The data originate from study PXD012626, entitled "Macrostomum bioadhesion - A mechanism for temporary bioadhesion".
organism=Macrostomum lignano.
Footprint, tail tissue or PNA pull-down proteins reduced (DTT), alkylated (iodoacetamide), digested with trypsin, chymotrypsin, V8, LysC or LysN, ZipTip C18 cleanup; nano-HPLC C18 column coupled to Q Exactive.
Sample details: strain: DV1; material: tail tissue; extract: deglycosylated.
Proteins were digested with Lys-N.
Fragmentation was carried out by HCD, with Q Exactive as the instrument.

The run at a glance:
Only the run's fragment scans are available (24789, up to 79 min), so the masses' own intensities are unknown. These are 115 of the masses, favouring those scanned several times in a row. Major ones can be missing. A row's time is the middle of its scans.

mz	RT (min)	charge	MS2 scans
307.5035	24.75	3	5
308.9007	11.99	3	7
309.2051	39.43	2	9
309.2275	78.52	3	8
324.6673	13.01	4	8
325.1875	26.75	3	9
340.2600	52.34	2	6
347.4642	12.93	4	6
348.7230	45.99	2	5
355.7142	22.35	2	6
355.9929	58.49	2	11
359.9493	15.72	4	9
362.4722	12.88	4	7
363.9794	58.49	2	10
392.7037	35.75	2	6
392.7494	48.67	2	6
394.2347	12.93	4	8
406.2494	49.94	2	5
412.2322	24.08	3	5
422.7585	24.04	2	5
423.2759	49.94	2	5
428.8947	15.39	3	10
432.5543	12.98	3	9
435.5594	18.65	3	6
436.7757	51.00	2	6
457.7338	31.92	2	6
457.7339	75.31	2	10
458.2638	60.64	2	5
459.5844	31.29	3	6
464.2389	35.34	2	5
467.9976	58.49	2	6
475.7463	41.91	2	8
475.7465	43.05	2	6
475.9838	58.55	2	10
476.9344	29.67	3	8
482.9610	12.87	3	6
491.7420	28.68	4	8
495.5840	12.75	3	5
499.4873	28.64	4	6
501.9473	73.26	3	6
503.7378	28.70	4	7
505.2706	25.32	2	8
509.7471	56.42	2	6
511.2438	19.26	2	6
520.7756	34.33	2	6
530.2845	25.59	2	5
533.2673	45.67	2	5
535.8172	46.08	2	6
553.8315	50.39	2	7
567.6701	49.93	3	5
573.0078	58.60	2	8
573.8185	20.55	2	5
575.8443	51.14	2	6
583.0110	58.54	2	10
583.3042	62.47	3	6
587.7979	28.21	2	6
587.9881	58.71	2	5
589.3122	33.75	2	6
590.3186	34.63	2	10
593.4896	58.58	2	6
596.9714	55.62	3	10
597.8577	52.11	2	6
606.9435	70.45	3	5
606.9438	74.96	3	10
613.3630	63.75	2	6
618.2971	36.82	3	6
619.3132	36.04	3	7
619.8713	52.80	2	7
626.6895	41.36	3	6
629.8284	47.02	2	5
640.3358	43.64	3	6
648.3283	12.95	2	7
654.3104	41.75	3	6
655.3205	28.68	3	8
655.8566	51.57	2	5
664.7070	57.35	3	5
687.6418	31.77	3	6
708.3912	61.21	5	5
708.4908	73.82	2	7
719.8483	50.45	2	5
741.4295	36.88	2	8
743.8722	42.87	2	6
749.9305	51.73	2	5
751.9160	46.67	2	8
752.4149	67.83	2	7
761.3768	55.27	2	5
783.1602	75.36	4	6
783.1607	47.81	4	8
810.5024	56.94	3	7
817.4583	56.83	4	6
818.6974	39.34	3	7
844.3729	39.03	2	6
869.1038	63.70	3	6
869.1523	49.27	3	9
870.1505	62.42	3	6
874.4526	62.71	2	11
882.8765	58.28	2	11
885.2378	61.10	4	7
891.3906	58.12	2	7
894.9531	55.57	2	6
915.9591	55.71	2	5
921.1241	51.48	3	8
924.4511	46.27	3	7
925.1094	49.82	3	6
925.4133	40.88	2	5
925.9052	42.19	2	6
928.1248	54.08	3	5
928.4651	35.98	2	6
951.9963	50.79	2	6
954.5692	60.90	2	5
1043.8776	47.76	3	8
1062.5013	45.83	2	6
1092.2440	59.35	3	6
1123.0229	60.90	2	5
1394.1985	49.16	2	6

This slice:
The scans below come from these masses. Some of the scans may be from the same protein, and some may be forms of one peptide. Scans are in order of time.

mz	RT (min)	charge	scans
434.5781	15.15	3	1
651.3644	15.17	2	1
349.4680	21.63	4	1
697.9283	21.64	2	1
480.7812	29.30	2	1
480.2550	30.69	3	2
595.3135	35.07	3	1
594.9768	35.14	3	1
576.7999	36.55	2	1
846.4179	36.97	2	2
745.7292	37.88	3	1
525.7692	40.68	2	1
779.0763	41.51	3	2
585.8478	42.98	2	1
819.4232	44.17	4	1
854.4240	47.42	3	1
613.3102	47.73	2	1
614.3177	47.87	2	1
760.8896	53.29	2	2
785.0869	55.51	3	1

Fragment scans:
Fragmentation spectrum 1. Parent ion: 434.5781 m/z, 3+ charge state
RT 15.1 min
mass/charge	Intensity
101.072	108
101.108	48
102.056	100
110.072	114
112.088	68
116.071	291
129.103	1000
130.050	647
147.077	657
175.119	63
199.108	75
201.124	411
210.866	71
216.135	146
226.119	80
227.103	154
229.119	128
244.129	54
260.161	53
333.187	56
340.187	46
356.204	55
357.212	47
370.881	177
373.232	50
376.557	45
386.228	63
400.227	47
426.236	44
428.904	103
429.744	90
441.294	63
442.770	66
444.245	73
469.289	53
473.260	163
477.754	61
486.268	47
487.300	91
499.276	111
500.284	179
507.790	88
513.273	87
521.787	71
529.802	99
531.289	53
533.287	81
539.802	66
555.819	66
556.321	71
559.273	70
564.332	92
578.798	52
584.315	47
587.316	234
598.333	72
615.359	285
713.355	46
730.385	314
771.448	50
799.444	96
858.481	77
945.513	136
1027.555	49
Plausible peptides:
#1 KDLSKDQRAIQ, probability 99%
Protein: Endoplasmic reticulum chaperone BIP (A0A1I8IVM0)
Labelled peaks: 101.072 is Imm-Q, 101.108 is a1, 112.088 is Imm-R-NH3, 130.050 is y1-NH3, 147.077 is y1, 201.124 is int. LS, 216.135 is a2, 226.119 is b2-H2O, 227.103 is b2-NH3, 229.119 is int. DL, 244.129 is b2, 260.161 is y2, 340.187 is b3-NH3, 356.204 is int. QRA, 357.212 is b3, 426.236 is b4-H2O, 428.904 is prec-NH3+++, 429.744 is y7++, 444.245 is b4, 469.289 is y4-H2O, 473.260 is y8++, 477.754 is b8-NH3++, 486.268 is b8++, 487.300 is y4, 513.273 is b9-NH3++, 521.787 is b9++, 529.802 is y9++, 578.798 is y10-NH3++, 587.316 is y10++, 598.333 is y5-NH3, 615.359 is y5, 713.355 is y6-NH3, 730.385 is y6, 858.481 is y7, 945.513 is y8

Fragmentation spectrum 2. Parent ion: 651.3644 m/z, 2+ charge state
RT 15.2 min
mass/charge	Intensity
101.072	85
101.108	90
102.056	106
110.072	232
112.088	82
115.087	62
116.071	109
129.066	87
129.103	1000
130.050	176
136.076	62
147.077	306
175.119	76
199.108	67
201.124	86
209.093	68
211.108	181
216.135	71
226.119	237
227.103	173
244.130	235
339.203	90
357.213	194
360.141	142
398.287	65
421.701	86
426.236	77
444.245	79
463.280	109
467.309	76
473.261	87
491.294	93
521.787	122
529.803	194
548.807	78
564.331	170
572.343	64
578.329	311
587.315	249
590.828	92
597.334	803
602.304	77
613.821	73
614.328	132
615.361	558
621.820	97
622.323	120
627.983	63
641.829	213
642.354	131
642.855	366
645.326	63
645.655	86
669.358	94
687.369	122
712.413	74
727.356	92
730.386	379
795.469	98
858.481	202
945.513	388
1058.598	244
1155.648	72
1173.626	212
Same neutral mass as scan 1, at another charge and at about the same time. The peaks in common include scan 1's y1, y5, y6, y7, y8, y8++, y9++ and y10++.
Plausible peptides:
#1 KDLSKDQRAIQ, probability 99%
Protein: Endoplasmic reticulum chaperone BIP (A0A1I8IVM0)
Labelled peaks: 101.072 is Imm-Q, 101.108 is a1, 112.088 is Imm-R-NH3, 129.066 is y1-H2O, 130.050 is y1-NH3, 147.077 is y1, 201.124 is int. LS, 216.135 is a2, 226.119 is b2-H2O, 227.103 is b2-NH3, 244.130 is b2, 339.203 is b3-H2O, 357.213 is b3, 426.236 is b4-H2O, 444.245 is b4, 473.261 is y8++, 521.787 is b9++, 529.803 is y9++, 572.343 is b5, 578.329 is b10++, 587.315 is y10++, 615.361 is y5, 642.354 is prec-H2O++, 642.855 is prec-NH3++, 669.358 is b6-H2O, 687.369 is b6, 730.386 is y6, 858.481 is y7, 945.513 is y8, 1058.598 is y9, 1155.648 is b10, 1173.626 is y10

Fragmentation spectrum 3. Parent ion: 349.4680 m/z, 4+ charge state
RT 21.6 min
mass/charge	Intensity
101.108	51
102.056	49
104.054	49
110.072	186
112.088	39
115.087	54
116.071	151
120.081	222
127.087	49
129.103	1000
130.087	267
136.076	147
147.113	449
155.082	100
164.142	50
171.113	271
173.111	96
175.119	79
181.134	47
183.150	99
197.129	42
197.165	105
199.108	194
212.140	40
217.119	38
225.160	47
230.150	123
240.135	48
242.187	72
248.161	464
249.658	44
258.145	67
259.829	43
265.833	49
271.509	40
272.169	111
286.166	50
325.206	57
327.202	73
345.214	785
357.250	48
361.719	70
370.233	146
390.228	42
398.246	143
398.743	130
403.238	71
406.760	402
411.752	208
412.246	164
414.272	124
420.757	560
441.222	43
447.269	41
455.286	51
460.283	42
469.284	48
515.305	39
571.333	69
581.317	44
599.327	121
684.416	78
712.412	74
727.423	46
Plausible peptides:
#1 KLINRNTPIPTK, probability 99%
Protein: Endoplasmic reticulum chaperone BIP (A0A1I8IVM0)
Labelled peaks: 101.108 is a1, 112.088 is Imm-R-NH3, 116.071 is y2-NH3++, 129.103 is y1-H2O, 130.087 is y1-NH3, 147.113 is y1, 171.113 is int. TP-CO, 173.111 is y3++, 199.108 is int. TP, 225.160 is b2-NH3, 230.150 is y2-H2O, 242.187 is b2, 248.161 is y2, 327.202 is y3-H2O, 345.214 is y3, 361.719 is b6-NH3++, 370.233 is b6++, 411.752 is b7-H2O++, 412.246 is b7-NH3++, 420.757 is b7++, 460.283 is b8-H2O++, 469.284 is b8++

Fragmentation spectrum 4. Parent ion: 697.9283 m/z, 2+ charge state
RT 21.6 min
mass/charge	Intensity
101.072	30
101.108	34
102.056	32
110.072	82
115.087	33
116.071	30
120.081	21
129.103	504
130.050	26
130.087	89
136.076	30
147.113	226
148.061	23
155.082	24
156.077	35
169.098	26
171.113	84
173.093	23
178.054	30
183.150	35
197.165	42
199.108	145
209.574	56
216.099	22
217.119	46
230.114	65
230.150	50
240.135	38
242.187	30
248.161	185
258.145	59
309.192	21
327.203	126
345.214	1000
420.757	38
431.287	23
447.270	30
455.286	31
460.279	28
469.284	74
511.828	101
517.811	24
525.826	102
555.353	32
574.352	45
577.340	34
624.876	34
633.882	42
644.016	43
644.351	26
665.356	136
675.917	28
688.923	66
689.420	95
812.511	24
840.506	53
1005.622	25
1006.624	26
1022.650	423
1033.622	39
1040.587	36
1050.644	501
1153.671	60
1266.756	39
Same neutral mass as scan 3, in a different charge state and at about the same time. The peaks in common include scan 3's b2, b7++, b8++, y1, y2 and y3.
Plausible peptides:
#1 KLINRNTPIPTK, probability 99%
Protein: Endoplasmic reticulum chaperone BIP (A0A1I8IVM0)
Labelled peaks: 101.108 is a1, 129.103 is y1-H2O, 130.087 is y1-NH3, 147.113 is y1, 171.113 is int. TP-CO, 199.108 is int. TP, 216.099 is int. NT, 230.150 is y2-H2O, 242.187 is b2, 248.161 is y2, 327.203 is y3-H2O, 345.214 is y3, 420.757 is b7++, 460.279 is b8-H2O++, 469.284 is b8++, 525.826 is b9++, 555.353 is y5, 574.352 is b10++, 577.340 is y10++, 624.876 is b11++, 633.882 is y11++, 688.923 is prec-H2O++, 689.420 is prec-NH3++, 812.511 is a7, 840.506 is b7, 1022.650 is a9, 1033.622 is b9-NH3, 1040.587 is y9, 1050.644 is b9, 1153.671 is y10, 1266.756 is y11

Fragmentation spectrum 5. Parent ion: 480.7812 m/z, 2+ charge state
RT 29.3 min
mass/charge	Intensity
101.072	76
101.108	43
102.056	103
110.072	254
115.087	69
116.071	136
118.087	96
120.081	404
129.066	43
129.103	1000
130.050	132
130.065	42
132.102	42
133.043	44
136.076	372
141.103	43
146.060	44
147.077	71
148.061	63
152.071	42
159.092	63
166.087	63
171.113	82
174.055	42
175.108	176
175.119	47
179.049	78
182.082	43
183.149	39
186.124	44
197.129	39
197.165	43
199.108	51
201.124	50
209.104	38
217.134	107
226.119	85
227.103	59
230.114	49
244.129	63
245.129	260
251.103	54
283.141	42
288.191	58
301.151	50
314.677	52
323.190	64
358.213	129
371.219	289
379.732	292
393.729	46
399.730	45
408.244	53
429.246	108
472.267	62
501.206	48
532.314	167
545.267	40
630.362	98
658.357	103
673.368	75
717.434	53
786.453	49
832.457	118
Plausible peptides:
#1 KDGKPFIGV, probability 99%
Protein: Endoplasmic reticulum chaperone BIP (A0A1I8IVM0)
Labelled peaks: 101.108 is a1, 118.087 is y1, 120.081 is Imm-F, 175.108 is y2, 226.119 is b2-H2O, 227.103 is b2-NH3, 244.129 is b2, 283.141 is b3-H2O, 288.191 is y3, 301.151 is b3, 358.213 is int. PFI, 393.729 is b7++, 429.246 is b4, 472.267 is prec-NH3++, 532.314 is y5, 673.368 is b6, 717.434 is y7, 786.453 is b7, 832.457 is y8

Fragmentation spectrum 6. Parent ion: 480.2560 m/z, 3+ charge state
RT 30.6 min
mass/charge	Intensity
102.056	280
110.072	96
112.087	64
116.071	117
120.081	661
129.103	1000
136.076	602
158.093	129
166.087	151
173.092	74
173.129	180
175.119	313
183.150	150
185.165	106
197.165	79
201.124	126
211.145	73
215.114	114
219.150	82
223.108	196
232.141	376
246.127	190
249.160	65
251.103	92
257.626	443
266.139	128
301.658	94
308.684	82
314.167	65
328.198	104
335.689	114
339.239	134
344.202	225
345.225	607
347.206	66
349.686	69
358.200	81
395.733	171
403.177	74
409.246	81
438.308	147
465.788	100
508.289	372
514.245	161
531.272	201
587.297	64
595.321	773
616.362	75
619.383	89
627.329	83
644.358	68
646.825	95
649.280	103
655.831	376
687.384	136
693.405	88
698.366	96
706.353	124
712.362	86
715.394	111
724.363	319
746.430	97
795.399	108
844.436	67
Plausible peptides:
#1 KMRDIAESYLGR, probability 99%
Protein: Endoplasmic reticulum chaperone BIP (A0A1I8IVM0)
Labelled peaks: 102.056 is Imm-E, 112.087 is Imm-R-NH3, 136.076 is Imm-Y, 158.093 is y1-NH3, 175.119 is y1, 215.114 is y2-NH3, 223.108 is int. SY-CO, 232.141 is y2, 251.103 is int. SY, 257.626 is b4-NH3++, 266.139 is b4++, 314.167 is b5-NH3++, 328.198 is y3-NH3, 345.225 is y3, 349.686 is b6-NH3++, 358.200 is b6++, 403.177 is int. MRD, 508.289 is y4, 514.245 is b4-NH3, 531.272 is b4, 595.321 is y5, 616.362 is a5, 627.329 is b5-NH3, 644.358 is b5, 646.825 is y11-H2O++, 655.831 is y11++, 698.366 is b6-NH3, 706.353 is y6-H2O, 715.394 is b6, 724.363 is y6, 795.399 is y7, 844.436 is b7

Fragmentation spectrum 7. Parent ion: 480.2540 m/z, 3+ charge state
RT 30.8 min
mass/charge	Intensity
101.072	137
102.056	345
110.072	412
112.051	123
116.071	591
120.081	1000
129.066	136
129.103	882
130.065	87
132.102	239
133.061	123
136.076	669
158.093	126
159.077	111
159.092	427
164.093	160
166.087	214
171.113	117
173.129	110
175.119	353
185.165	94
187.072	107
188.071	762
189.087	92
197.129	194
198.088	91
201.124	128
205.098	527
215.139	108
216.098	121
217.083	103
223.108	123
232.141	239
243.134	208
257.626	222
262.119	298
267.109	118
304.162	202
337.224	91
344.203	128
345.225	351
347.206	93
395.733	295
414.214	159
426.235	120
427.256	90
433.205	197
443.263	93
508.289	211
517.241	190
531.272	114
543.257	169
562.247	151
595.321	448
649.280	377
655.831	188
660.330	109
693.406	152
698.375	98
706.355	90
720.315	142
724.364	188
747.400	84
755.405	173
Same precursor as scan 6 and at about the same time. The peaks in common include scan 6's b4, y1, y2, y3, y4, y5, y6 and y11++.
Plausible peptides:
#1 KMRDIAESYLGR, probability 99%
Protein: Endoplasmic reticulum chaperone BIP (A0A1I8IVM0)
Labelled peaks: 102.056 is Imm-E, 136.076 is Imm-Y, 158.093 is y1-NH3, 175.119 is y1, 232.141 is y2, 257.626 is b4-NH3++, 345.225 is y3, 508.289 is y4, 531.272 is b4, 595.321 is y5, 655.831 is y11++, 706.355 is y6-H2O, 724.364 is y6

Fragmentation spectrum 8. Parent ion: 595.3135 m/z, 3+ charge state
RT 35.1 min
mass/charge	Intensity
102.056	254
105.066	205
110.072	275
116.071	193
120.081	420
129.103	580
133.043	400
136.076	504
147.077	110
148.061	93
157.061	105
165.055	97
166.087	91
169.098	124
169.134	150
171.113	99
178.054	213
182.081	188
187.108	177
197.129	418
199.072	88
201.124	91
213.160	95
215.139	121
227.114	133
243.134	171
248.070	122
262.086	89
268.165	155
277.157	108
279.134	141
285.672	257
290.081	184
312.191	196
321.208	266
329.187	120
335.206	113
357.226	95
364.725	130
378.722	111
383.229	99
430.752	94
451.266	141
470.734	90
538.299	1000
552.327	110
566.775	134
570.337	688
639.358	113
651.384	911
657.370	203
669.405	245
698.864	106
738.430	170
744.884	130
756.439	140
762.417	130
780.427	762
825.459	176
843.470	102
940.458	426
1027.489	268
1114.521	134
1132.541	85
Plausible peptides:
#1 KRGLDVSSC(cam)EISRLY at M+1, probability 99%
Protein: Coronin (BOX15_Mlig007859g1, A0A267G1U2)
Labelled peaks: 102.056 is Imm-E, 133.043 is Imm-C(cam), 136.076 is Imm-Y, 169.098 is int. VS-H2O, 171.113 is int. GL, 182.081 is y1, 187.108 is int. VS, 201.124 is int. IS, 215.139 is int. EI-CO, 243.134 is int. EI, 248.070 is int. SC(cam), 262.086 is int. C(cam)E-CO, 277.157 is b5-NH3++, 285.672 is b5++, 290.081 is int. C(cam)E, 335.206 is b6++, 357.226 is int. ISR, 378.722 is b7++, 451.266 is y3, 470.734 is y7++, 538.299 is y4, 552.327 is b5-H2O, 566.775 is b10++, 570.337 is b5, 651.384 is y5, 669.405 is b6, 738.430 is b7-H2O, 744.884 is b13++, 756.439 is b7, 762.417 is y6-H2O, 780.427 is y6, 825.459 is b8-H2O, 843.470 is b8, 940.458 is y7, 1027.489 is y8, 1114.521 is y9, 1132.541 is b10

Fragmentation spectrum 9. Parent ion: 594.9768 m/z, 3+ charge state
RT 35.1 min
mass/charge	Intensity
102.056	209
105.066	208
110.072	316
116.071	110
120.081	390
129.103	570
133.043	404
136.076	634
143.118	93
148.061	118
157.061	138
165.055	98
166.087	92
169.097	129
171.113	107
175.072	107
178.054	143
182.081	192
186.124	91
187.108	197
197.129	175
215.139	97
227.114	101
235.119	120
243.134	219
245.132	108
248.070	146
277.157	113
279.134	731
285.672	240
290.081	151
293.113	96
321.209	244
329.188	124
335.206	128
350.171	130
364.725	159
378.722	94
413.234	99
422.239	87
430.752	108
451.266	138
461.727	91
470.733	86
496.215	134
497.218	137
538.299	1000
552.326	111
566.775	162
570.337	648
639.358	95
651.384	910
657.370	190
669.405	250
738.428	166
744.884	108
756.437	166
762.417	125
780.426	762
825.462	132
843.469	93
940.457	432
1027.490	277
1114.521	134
Plausible peptides:
#1 KRGLDVSSC(cam)EISRLY, probability 99%
Protein: Coronin (BOX15_Mlig007859g1, A0A267G1U2)
Labelled peaks: 102.056 is Imm-E, 133.043 is Imm-C(cam), 136.076 is Imm-Y, 143.118 is int. GL-CO, 157.061 is int. SS-H2O, 169.097 is int. VS-H2O, 171.113 is int. GL, 175.072 is int. SS, 182.081 is y1, 187.108 is int. VS, 215.139 is int. EI-CO, 243.134 is int. EI, 248.070 is int. SC(cam), 277.157 is b5-NH3++, 285.672 is b5++, 290.081 is int. C(cam)E, 335.206 is b6++, 378.722 is b7++, 413.234 is b8-H2O++, 422.239 is b8++, 451.266 is y3, 461.727 is y7-H2O++, 470.733 is y7++, 538.299 is y4, 552.326 is b5-H2O, 566.775 is b10++, 570.337 is b5, 651.384 is y5, 669.405 is b6, 738.428 is b7-H2O, 744.884 is b13++, 756.437 is b7, 762.417 is y6-H2O, 780.426 is y6, 825.462 is b8-H2O, 843.469 is b8, 940.457 is y7, 1027.490 is y8, 1114.521 is y9

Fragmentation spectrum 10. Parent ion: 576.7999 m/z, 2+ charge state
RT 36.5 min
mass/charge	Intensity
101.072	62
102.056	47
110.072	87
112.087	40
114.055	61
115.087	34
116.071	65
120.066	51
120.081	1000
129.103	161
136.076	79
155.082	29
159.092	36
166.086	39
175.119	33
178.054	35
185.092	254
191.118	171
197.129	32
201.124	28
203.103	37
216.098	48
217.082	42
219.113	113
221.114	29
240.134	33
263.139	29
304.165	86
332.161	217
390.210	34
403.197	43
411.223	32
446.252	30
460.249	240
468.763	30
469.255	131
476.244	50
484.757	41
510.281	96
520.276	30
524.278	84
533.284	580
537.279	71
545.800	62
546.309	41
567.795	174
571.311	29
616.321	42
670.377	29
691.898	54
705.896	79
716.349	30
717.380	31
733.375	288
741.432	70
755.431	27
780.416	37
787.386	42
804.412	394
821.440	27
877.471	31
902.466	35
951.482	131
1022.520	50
Plausible peptides:
#1 (ac)-AAFAGRFRQS, probability 99%
Protein: Coronin (BOX15_Mlig007859g1, A0A267G1U2)
Labelled peaks: 101.072 is Imm-Q, 112.087 is Imm-R-NH3, 114.055 is b1, 120.081 is Imm-F, 185.092 is b2, 191.118 is int. AF-CO, 216.098 is y2-H2O, 217.082 is y2-NH3, 219.113 is int. AF, 304.165 is a3, 332.161 is b3, 390.210 is y3, 403.197 is b4, 411.223 is y7++, 460.249 is b8++, 476.244 is y8-NH3++, 484.757 is y8++, 520.276 is y9++, 524.278 is b9++, 537.279 is y4, 567.795 is prec-H2O++, 616.321 is b6, 733.375 is y6-NH3, 804.412 is y7-NH3, 821.440 is y7, 902.466 is b8-NH3, 951.482 is y8-NH3, 1022.520 is y9-NH3

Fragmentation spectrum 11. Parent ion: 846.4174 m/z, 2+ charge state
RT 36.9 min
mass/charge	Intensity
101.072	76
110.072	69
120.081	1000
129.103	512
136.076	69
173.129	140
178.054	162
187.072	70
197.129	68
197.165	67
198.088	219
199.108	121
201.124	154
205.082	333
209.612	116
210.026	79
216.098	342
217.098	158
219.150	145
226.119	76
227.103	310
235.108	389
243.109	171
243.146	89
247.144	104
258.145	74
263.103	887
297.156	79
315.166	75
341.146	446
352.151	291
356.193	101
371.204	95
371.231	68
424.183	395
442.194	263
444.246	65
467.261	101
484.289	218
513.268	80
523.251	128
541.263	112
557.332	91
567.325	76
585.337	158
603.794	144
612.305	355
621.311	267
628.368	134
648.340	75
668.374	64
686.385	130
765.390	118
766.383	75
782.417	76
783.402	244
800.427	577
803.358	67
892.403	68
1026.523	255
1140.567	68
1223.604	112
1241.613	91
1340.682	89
Plausible peptides:
#1 KNQLTTNPENTVFDA, probability 99%
Protein: Endoplasmic reticulum chaperone BIP (A0A1I8IVM0)
Labelled peaks: 101.072 is Imm-Q, 120.081 is Imm-F, 173.129 is int. TV-CO, 187.072 is y2-H2O, 198.088 is int. TN-H2O, 199.108 is int. PE-CO, 201.124 is int. TV, 205.082 is y2, 216.098 is int. TN, 219.150 is int. VF-CO, 226.119 is b2-NH3, 227.103 is int. PE, 235.108 is int. FD-CO, 243.109 is int. NQ, 243.146 is b2, 247.144 is int. VF, 263.103 is int. FD, 297.156 is int. NTV-H2O, 315.166 is int. NTV, 341.146 is int. NPE, 352.151 is y3, 356.193 is int. NQL, 371.204 is b3, 442.194 is int. TNPE, 444.246 is int. QLTT, 467.261 is b4-NH3, 484.289 is b4, 541.263 is int. PENTV, 567.325 is b5-H2O, 585.337 is b5, 612.305 is b11-H2O++, 621.311 is b11++, 668.374 is b6-H2O, 686.385 is b6, 782.417 is b7-H2O, 783.402 is b7-NH3, 800.427 is b7, 892.403 is y8, 1026.523 is b9, 1140.567 is b10, 1223.604 is b11-H2O, 1241.613 is b11, 1340.682 is b12

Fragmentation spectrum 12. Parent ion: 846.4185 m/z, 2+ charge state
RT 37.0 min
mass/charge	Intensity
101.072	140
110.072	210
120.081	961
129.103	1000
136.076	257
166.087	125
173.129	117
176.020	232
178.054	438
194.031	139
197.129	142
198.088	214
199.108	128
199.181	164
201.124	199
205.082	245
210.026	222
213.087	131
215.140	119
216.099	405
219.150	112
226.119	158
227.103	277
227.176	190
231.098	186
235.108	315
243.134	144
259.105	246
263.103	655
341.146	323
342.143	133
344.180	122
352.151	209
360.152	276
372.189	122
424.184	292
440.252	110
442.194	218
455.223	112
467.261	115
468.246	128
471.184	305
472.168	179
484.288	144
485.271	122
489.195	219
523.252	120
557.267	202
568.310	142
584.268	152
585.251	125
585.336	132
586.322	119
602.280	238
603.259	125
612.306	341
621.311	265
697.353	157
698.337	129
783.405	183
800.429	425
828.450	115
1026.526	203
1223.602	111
Same precursor as scan 11 and at about the same time. Shared peaks include scan 11's b4, b5, b7, b9, b11++, y2 and y3.
Plausible peptides:
#1 KNQLTTNPENTVFDA, probability 99%
Protein: Endoplasmic reticulum chaperone BIP (A0A1I8IVM0)
Labelled peaks: 101.072 is Imm-Q, 120.081 is Imm-F, 205.082 is y2, 226.119 is b2-NH3, 341.146 is int. NPE, 352.151 is y3, 442.194 is int. TNPE, 467.261 is b4-NH3, 484.288 is b4, 568.310 is b5-NH3, 585.336 is b5, 612.306 is b11-H2O++, 621.311 is b11++, 783.405 is b7-NH3, 800.429 is b7, 1026.526 is b9, 1223.602 is b11-H2O

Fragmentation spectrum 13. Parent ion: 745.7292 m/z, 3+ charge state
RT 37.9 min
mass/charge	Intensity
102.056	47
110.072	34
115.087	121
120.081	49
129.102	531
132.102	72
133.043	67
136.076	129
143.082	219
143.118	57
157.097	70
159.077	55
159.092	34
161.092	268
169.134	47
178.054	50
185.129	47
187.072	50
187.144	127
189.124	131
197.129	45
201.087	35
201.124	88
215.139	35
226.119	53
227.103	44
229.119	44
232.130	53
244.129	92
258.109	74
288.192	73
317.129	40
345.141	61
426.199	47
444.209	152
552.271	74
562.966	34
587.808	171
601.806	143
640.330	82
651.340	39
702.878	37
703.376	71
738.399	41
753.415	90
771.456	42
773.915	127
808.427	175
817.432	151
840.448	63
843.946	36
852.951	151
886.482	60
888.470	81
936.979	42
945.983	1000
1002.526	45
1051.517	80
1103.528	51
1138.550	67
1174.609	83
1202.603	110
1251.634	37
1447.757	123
Plausible peptides:
#1 KDAEPVLSPVRPDAASAADIAAA, probability 99%
Protein: Coronin (BOX15_Mlig007859g1, A0A267G1U2)
Labelled peaks: 102.056 is Imm-E, 143.082 is y2-H2O, 159.077 is int. AS, 161.092 is y2, 169.134 is int. PV-CO, 185.129 is int. IA, 187.072 is int. DA, 197.129 is int. PV, 201.087 is int. AE, 201.124 is int. LS, 226.119 is b2-H2O, 227.103 is b2-NH3, 229.119 is int. DI, 232.130 is y3, 244.129 is b2, 258.109 is int. DAA, 345.141 is int. DAAS, 426.199 is b4-H2O, 444.209 is b4, 640.330 is b6, 702.878 is b13++, 738.399 is b14++, 753.415 is b7, 773.915 is b15++, 808.427 is b16-H2O++, 817.432 is b16++, 840.448 is b8, 843.946 is b17-H2O++, 852.951 is b17++, 888.470 is b18++, 936.979 is b19-H2O++, 945.983 is b19++, 1002.526 is b20++

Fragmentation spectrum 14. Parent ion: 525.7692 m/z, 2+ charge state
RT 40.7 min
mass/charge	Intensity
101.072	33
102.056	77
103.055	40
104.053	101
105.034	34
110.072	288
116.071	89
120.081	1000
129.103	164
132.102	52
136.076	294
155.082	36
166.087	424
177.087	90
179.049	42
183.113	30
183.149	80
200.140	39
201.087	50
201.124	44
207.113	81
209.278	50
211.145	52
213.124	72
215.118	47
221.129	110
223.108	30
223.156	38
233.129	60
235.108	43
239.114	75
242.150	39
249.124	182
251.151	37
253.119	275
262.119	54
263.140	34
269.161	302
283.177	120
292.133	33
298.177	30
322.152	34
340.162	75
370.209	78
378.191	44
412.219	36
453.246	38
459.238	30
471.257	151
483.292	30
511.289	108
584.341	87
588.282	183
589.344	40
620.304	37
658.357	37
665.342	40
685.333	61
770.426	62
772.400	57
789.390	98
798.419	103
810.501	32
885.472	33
Plausible peptides:
#1 KGLC(cam)EPISF, probability 99%
Protein: Coronin (BOX15_Mlig007859g1, A0A267G1U2)
Labelled peaks: 102.056 is Imm-E, 120.081 is Imm-F, 166.087 is y1, 235.108 is y2-H2O, 253.119 is y2, 298.177 is int. PIS, 459.238 is b4, 588.282 is b5, 685.333 is b6, 770.426 is a7, 798.419 is b7

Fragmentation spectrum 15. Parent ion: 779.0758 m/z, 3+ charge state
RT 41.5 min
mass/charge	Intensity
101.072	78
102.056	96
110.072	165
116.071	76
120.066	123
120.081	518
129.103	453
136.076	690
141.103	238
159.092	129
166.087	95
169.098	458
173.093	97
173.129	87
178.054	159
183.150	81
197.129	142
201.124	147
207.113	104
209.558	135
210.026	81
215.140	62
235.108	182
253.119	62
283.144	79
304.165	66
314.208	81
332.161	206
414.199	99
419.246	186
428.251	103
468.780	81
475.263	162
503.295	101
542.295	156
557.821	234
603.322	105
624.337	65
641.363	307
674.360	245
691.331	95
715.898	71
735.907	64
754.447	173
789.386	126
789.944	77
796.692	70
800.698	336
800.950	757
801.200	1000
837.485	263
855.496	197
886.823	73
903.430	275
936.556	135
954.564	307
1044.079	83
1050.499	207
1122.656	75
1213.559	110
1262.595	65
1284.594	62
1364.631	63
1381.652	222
Plausible peptides:
#1 KVENAVITVPAYFNDAQRQAT, probability 99%
Protein: Endoplasmic reticulum chaperone BIP (A0A1I8IVM0)
Labelled peaks: 101.072 is Imm-Q, 102.056 is y1-H2O, 120.066 is y1, 120.081 is Imm-F, 136.076 is Imm-Y, 141.103 is int. PA-CO, 169.098 is int. PA, 173.093 is y2-H2O, 173.129 is int. TV-CO, 197.129 is int. VP, 201.124 is int. TV, 207.113 is int. AY-CO, 215.140 is int. IT, 235.108 is int. AY, 314.208 is int. VIT, 332.161 is int. PAY, 414.199 is int. VENA, 419.246 is b8-H2O++, 428.251 is b8++, 468.780 is b9-H2O++, 475.263 is y4, 542.295 is b5, 603.322 is y5, 624.337 is b6-NH3, 641.363 is b6, 674.360 is y6, 691.331 is y12++, 754.447 is b7, 789.386 is y7, 837.485 is b8-H2O, 855.496 is b8, 903.430 is y8, 936.556 is b9-H2O, 954.564 is b9, 1050.499 is y9, 1122.656 is b11, 1213.559 is y10, 1284.594 is y11, 1364.631 is y12-NH3, 1381.652 is y12

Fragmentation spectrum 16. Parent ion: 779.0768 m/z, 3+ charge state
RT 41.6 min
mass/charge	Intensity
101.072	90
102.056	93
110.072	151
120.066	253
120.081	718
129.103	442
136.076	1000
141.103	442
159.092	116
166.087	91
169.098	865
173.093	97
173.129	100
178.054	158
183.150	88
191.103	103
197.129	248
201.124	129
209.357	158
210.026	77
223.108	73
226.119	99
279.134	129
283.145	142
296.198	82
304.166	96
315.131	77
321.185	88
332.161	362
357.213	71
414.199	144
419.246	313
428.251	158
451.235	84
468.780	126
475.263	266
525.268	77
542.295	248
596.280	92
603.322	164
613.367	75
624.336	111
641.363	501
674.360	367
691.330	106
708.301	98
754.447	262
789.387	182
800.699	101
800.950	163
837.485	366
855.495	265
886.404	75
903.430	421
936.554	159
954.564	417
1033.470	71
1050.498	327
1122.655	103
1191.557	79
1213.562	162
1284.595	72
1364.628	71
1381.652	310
The same precursor as scan 15 and at about the same time. Shared peaks include scan 15's y6, y7, y8, y9, y10, y11, y12 and y12++.
Plausible peptides:
#1 KVENAVITVPAYFNDAQRQAT, probability 99%
Protein: Endoplasmic reticulum chaperone BIP (A0A1I8IVM0)
Labelled peaks: 101.072 is Imm-Q, 102.056 is y1-H2O, 120.066 is y1, 120.081 is Imm-F, 136.076 is Imm-Y, 141.103 is int. PA-CO, 169.098 is int. PA, 173.093 is y2-H2O, 173.129 is int. TV-CO, 191.103 is y2, 197.129 is int. VP, 201.124 is int. TV, 315.131 is int. ENA, 321.185 is b6++, 332.161 is int. PAY, 357.213 is b3, 414.199 is int. VENA, 419.246 is b8-H2O++, 428.251 is b8++, 468.780 is b9-H2O++, 475.263 is y4, 525.268 is b5-NH3, 542.295 is b5, 603.322 is y5, 613.367 is a6, 624.336 is b6-NH3, 641.363 is b6, 674.360 is y6, 691.330 is y12++, 708.301 is int. PAYFND, 754.447 is b7, 789.387 is y7, 837.485 is b8-H2O, 855.495 is b8, 886.404 is y8-NH3, 903.430 is y8, 936.554 is b9-H2O, 954.564 is b9, 1033.470 is y9-NH3, 1050.498 is y9, 1122.655 is b11, 1213.562 is y10, 1284.595 is y11, 1364.628 is y12-NH3, 1381.652 is y12

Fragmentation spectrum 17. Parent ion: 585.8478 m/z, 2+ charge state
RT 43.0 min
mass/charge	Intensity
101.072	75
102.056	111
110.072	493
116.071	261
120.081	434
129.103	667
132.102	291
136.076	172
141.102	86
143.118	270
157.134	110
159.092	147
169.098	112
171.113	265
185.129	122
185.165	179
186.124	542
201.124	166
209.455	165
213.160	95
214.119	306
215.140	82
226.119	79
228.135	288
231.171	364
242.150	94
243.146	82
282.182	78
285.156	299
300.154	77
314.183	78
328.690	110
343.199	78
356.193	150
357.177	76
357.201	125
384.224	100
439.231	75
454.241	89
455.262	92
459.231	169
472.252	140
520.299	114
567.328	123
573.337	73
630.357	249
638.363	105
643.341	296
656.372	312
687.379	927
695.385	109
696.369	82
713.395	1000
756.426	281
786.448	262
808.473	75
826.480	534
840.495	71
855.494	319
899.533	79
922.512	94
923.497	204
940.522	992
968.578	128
Plausible peptides:
#1 KNAGTIAGLNVL, probability 99%
Protein: Endoplasmic reticulum chaperone BIP (A0A1I8IVM0)
Labelled peaks: 132.102 is y1, 213.160 is y2-H2O, 226.119 is b2-NH3, 231.171 is y2, 242.150 is int. IAG, 243.146 is b2, 285.156 is int. GLN, 314.183 is b3, 328.690 is b7++, 343.199 is int. AGTI, 356.193 is int. AGLN, 357.201 is b8++, 384.224 is int. GLNV, 454.241 is b5-H2O, 472.252 is b5, 520.299 is b11++, 567.328 is b6-H2O, 638.363 is b7-H2O, 656.372 is b7, 695.385 is b8-H2O, 696.369 is b8-NH3, 713.395 is b8, 808.473 is b9-H2O, 826.480 is b9, 922.512 is b10-H2O, 923.497 is b10-NH3, 940.522 is b10

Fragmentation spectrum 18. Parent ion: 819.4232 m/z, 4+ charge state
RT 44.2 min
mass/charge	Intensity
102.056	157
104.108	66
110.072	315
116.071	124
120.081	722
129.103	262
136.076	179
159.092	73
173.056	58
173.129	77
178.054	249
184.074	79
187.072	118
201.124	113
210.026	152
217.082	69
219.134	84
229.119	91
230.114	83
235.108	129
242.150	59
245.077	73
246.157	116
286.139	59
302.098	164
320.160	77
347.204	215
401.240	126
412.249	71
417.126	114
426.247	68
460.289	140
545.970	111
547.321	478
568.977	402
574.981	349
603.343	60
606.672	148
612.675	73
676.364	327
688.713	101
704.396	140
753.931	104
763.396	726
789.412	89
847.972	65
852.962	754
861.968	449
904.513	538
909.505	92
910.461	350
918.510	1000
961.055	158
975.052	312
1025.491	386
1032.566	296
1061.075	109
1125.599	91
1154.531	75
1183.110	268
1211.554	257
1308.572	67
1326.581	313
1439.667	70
Plausible peptides:
#1 KRALSSAHTARVEVESLIDGEDFSESLTRA, probability 99%
Protein: Endoplasmic reticulum chaperone BIP (A0A1I8IVM0)
Labelled peaks: 102.056 is Imm-E, 110.072 is Imm-H, 120.081 is Imm-F, 173.056 is int. DG, 173.129 is int. LS-CO, 187.072 is int. GE, 201.124 is int. LS, 217.082 is int. ES, 229.119 is int. VE, 235.108 is int. FS, 245.077 is int. ED, 246.157 is y2, 286.139 is int. IDG, 302.098 is int. DGE, 347.204 is y3, 417.126 is int. DGED, 426.247 is b8++, 460.289 is y4, 545.970 is b15+++, 547.321 is y5, 574.981 is b16+++, 612.675 is b17+++, 676.364 is y6, 688.713 is b19+++, 704.396 is b13++, 753.931 is b14++, 763.396 is y7, 852.962 is b16-H2O++, 861.968 is b16++, 909.505 is b17-H2O++, 910.461 is y8, 918.510 is b17++, 975.052 is b18++, 1025.491 is y9, 1032.566 is b19++, 1061.075 is b20++, 1125.599 is b21++, 1154.531 is y10, 1183.110 is b22++, 1211.554 is y11, 1308.572 is y12-H2O, 1326.581 is y12, 1439.667 is y13

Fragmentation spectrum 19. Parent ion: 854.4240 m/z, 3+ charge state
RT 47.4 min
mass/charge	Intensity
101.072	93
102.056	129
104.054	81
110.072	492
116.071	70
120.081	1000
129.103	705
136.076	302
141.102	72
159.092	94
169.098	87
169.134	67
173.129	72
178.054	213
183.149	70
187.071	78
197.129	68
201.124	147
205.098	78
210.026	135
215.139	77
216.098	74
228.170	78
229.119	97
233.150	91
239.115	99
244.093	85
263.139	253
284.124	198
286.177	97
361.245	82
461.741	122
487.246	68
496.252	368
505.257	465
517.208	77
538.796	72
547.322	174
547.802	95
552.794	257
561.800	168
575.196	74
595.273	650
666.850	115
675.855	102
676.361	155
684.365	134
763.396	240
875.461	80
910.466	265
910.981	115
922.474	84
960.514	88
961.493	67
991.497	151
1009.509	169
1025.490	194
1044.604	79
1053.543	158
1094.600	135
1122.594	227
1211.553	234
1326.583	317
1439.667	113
Against scan 18, this peptide measures about 713.41 Da lighter. Shared peaks include scan 18's y5, y6, y7, y8, y9, y11, y12 and y13. Moved by the same mass, divided by the ion's charge: scan 18's b16++ to 505.257 (b9++ here), b17++ to 561.800 (b10++ here), b19++ to 675.855 (b12++ here).
Plausible peptides:
#1 HTARVEVESLIDGEDFSESLTRA, probability 99%
Protein: Endoplasmic reticulum chaperone BIP (A0A1I8IVM0)
Labelled peaks: 102.056 is Imm-E, 110.072 is Imm-H, 120.081 is Imm-F, 173.129 is int. SL-CO, 187.071 is int. GE, 197.129 is int. LT-H2O, 201.124 is int. SL, 215.139 is int. LT, 229.119 is int. VE, 239.115 is b2, 461.741 is b8++, 496.252 is b9-H2O++, 505.257 is b9++, 547.322 is y5, 552.794 is b10-H2O++, 561.800 is b10++, 666.850 is b12-H2O++, 675.855 is b12++, 676.361 is y6, 763.396 is y7, 910.466 is y8, 922.474 is b8, 991.497 is b9-H2O, 1009.509 is b9, 1025.490 is y9, 1094.600 is a10, 1122.594 is b10, 1211.553 is y11, 1326.583 is y12, 1439.667 is y13

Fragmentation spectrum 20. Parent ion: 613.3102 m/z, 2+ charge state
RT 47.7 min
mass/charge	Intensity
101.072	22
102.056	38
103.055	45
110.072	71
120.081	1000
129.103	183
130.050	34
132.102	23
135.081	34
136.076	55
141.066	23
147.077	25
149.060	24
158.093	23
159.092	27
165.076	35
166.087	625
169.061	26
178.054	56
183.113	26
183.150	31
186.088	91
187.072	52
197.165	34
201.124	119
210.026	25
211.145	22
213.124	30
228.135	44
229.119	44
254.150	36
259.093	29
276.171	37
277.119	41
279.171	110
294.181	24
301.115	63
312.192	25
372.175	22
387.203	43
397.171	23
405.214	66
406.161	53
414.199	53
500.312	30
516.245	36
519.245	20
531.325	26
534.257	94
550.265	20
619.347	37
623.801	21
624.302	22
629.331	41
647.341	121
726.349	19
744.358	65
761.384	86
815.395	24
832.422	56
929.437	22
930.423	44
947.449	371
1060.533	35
Plausible peptides:
#1 KFEELNADLF, probability 99%
Protein: Endoplasmic reticulum chaperone BIP (A0A1I8IVM0)
Labelled peaks: 102.056 is Imm-E, 120.081 is Imm-F, 158.093 is int. NA-CO, 166.087 is y1, 186.088 is int. NA, 187.072 is int. AD, 201.124 is int. DL-CO, 228.135 is int. LN, 229.119 is int. DL, 259.093 is int. EE, 276.171 is b2, 277.119 is int. FE, 279.171 is y2, 301.115 is int. NAD, 372.175 is int. EEL, 387.203 is b3-H2O, 405.214 is b3, 406.161 is int. FEE, 414.199 is int. LNAD, 516.245 is b4-H2O, 519.245 is int. FEEL, 534.257 is b4, 619.347 is a5, 629.331 is b5-H2O, 647.341 is b5, 744.358 is b6-NH3, 761.384 is b6, 815.395 is b7-NH3, 832.422 is b7, 929.437 is b8-H2O, 930.423 is b8-NH3, 947.449 is b8, 1060.533 is b9

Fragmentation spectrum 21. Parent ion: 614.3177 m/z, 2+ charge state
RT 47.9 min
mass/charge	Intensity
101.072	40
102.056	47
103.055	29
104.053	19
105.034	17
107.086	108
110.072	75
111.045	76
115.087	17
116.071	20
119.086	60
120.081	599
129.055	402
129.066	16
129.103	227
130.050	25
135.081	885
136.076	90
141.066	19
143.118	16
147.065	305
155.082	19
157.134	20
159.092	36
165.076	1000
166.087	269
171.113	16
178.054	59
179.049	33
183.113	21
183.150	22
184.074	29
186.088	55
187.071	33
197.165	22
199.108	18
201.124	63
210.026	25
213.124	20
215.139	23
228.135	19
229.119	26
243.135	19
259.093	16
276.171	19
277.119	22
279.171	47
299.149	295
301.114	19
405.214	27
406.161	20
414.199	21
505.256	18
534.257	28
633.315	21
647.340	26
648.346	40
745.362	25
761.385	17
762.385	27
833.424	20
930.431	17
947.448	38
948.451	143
Plausible peptides:
#1 KFEELNADLF at M+2, probability 90%
Protein: Endoplasmic reticulum chaperone BIP (A0A1I8IVM0)
Labelled peaks: 102.056 is Imm-E, 120.081 is Imm-F, 166.087 is y1, 276.171 is b2, 279.171 is y2, 405.214 is b3, 534.257 is b4, 647.340 is b5, 648.346 is b5 isotope, 761.385 is b6, 762.385 is b6 isotope, 947.448 is b8, 948.451 is b8 isotope

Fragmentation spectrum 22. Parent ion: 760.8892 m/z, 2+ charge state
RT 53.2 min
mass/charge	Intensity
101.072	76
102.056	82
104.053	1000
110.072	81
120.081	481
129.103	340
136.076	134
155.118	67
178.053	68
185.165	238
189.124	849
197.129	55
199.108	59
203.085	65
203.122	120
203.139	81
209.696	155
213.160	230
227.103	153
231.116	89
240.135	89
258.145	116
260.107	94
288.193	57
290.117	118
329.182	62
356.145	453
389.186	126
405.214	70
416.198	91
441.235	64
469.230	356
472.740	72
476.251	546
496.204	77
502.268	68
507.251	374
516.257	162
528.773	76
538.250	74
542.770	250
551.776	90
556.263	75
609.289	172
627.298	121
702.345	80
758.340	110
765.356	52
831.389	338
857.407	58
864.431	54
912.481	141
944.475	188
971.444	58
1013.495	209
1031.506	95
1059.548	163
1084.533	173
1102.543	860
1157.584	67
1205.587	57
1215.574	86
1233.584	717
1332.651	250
Plausible peptides:
#1 KEFAPEEISAMVLG, probability 99%
Protein: Endoplasmic reticulum chaperone BIP (A0A1I8IVM0)
Labelled peaks: 102.056 is Imm-E, 104.053 is Imm-M, 120.081 is Imm-F, 185.165 is int. VL-CO, 189.124 is y2, 199.108 is int. PE-CO, 203.085 is int. AM, 203.122 is int. MV-CO, 213.160 is int. VL, 227.103 is int. PE, 231.116 is int. MV, 240.135 is b2-H2O, 258.145 is b2, 288.193 is y3, 290.117 is int. SAM, 356.145 is int. PEE, 389.186 is int. SAMV, 405.214 is b3, 416.198 is b7++, 469.230 is int. PEEI, 472.740 is b8++, 476.251 is b4, 507.251 is b9-H2O++, 516.257 is b9++, 542.770 is b10-H2O++, 551.776 is b10++, 556.263 is int. PEEIS, 627.298 is int. PEEISA, 702.345 is b6, 831.389 is b7, 944.475 is b8, 1013.495 is b9-H2O, 1031.506 is b9, 1084.533 is b10-H2O, 1102.543 is b10, 1205.587 is a11, 1215.574 is b11-H2O, 1233.584 is b11, 1332.651 is b12

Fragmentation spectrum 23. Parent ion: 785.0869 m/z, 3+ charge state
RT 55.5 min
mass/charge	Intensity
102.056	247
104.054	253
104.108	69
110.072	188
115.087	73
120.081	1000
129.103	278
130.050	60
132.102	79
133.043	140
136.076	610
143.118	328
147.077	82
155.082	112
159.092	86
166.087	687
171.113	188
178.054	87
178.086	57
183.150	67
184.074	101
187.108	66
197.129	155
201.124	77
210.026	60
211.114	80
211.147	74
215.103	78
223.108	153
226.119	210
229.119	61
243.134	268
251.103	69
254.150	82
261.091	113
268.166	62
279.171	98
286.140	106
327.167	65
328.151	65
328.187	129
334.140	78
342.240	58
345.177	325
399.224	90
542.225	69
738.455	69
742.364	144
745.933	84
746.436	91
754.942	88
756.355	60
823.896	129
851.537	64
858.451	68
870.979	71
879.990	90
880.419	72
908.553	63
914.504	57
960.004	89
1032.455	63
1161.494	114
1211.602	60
Plausible peptides:
#1 KKDIGPVIGIDLGTTYSC(cam)VGIF, probability 90%
Protein: Endoplasmic reticulum chaperone BIP (A0A1I8IVM0)
Labelled peaks: 120.081 is Imm-F, 129.103 is b2++, 133.043 is Imm-C(cam), 136.076 is Imm-Y, 166.087 is y1, 254.150 is int. GPV, 268.166 is int. IGP, 279.171 is y2, 286.140 is int. DIG, 399.224 is int. IGID, 738.455 is b7, 745.933 is b15-H2O++, 746.436 is b15-H2O++ isotope, 754.942 is b15++, 851.537 is b8, 870.979 is b17-H2O++, 879.990 is b17++, 908.553 is b9, 960.004 is b18++

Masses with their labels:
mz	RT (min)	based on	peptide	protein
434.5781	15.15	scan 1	KDLSKDQRAIQ	Endoplasmic reticulum chaperone BIP (A0A1I8IVM0)
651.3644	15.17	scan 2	KDLSKDQRAIQ	Endoplasmic reticulum chaperone BIP (A0A1I8IVM0)
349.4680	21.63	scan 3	KLINRNTPIPTK	Endoplasmic reticulum chaperone BIP (A0A1I8IVM0)
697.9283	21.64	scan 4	KLINRNTPIPTK	Endoplasmic reticulum chaperone BIP (A0A1I8IVM0)
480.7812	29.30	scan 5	KDGKPFIGV	Endoplasmic reticulum chaperone BIP (A0A1I8IVM0)
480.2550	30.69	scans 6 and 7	KMRDIAESYLGR	Endoplasmic reticulum chaperone BIP (A0A1I8IVM0)
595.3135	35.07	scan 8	KRGLDVSSC(cam)EISRLY at M+1	Coronin (A0A267G1U2)
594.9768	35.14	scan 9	KRGLDVSSC(cam)EISRLY	Coronin (A0A267G1U2)
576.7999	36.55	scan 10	(ac)-AAFAGRFRQS	Coronin (A0A267G1U2)
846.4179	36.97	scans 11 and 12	KNQLTTNPENTVFDA	Endoplasmic reticulum chaperone BIP (A0A1I8IVM0)
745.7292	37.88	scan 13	KDAEPVLSPVRPDAASAADIAAA	Coronin (A0A267G1U2)
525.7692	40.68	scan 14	KGLC(cam)EPISF	Coronin (A0A267G1U2)
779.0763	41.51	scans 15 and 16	KVENAVITVPAYFNDAQRQAT	Endoplasmic reticulum chaperone BIP (A0A1I8IVM0)
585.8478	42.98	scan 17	KNAGTIAGLNVL	Endoplasmic reticulum chaperone BIP (A0A1I8IVM0)
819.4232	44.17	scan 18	KRALSSAHTARVEVESLIDGEDFSESLTRA	Endoplasmic reticulum chaperone BIP (A0A1I8IVM0)
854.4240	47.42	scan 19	HTARVEVESLIDGEDFSESLTRA	Endoplasmic reticulum chaperone BIP (A0A1I8IVM0)
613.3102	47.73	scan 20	KFEELNADLF	Endoplasmic reticulum chaperone BIP (A0A1I8IVM0)
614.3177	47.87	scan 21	KFEELNADLF at M+2	Endoplasmic reticulum chaperone BIP (A0A1I8IVM0)
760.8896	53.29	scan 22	KEFAPEEISAMVLG	Endoplasmic reticulum chaperone BIP (A0A1I8IVM0)
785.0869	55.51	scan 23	KKDIGPVIGIDLGTTYSC(cam)VGIF	Endoplasmic reticulum chaperone BIP (A0A1I8IVM0)

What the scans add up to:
- Scans 1, 2, 3, 4, 5, 6, 7, 11, 12, 15, 16, 17, 18, 19, 20, 21, 22 and 23: 12 peptides of Endoplasmic reticulum chaperone BIP (A0A1I8IVM0). These scans cover residues 236-257, 293-307, 334-342, 349-407, 488-498, 508-547 and 647-658 of its 1155 residues.
- Scans 8, 9, 10, 13 and 14: 4 peptides of Coronin (BOX15_Mlig007859g1, A0A267G1U2). These scans cover residues 3-12, 323-337, 342-350 and 383-405 of its 504 residues.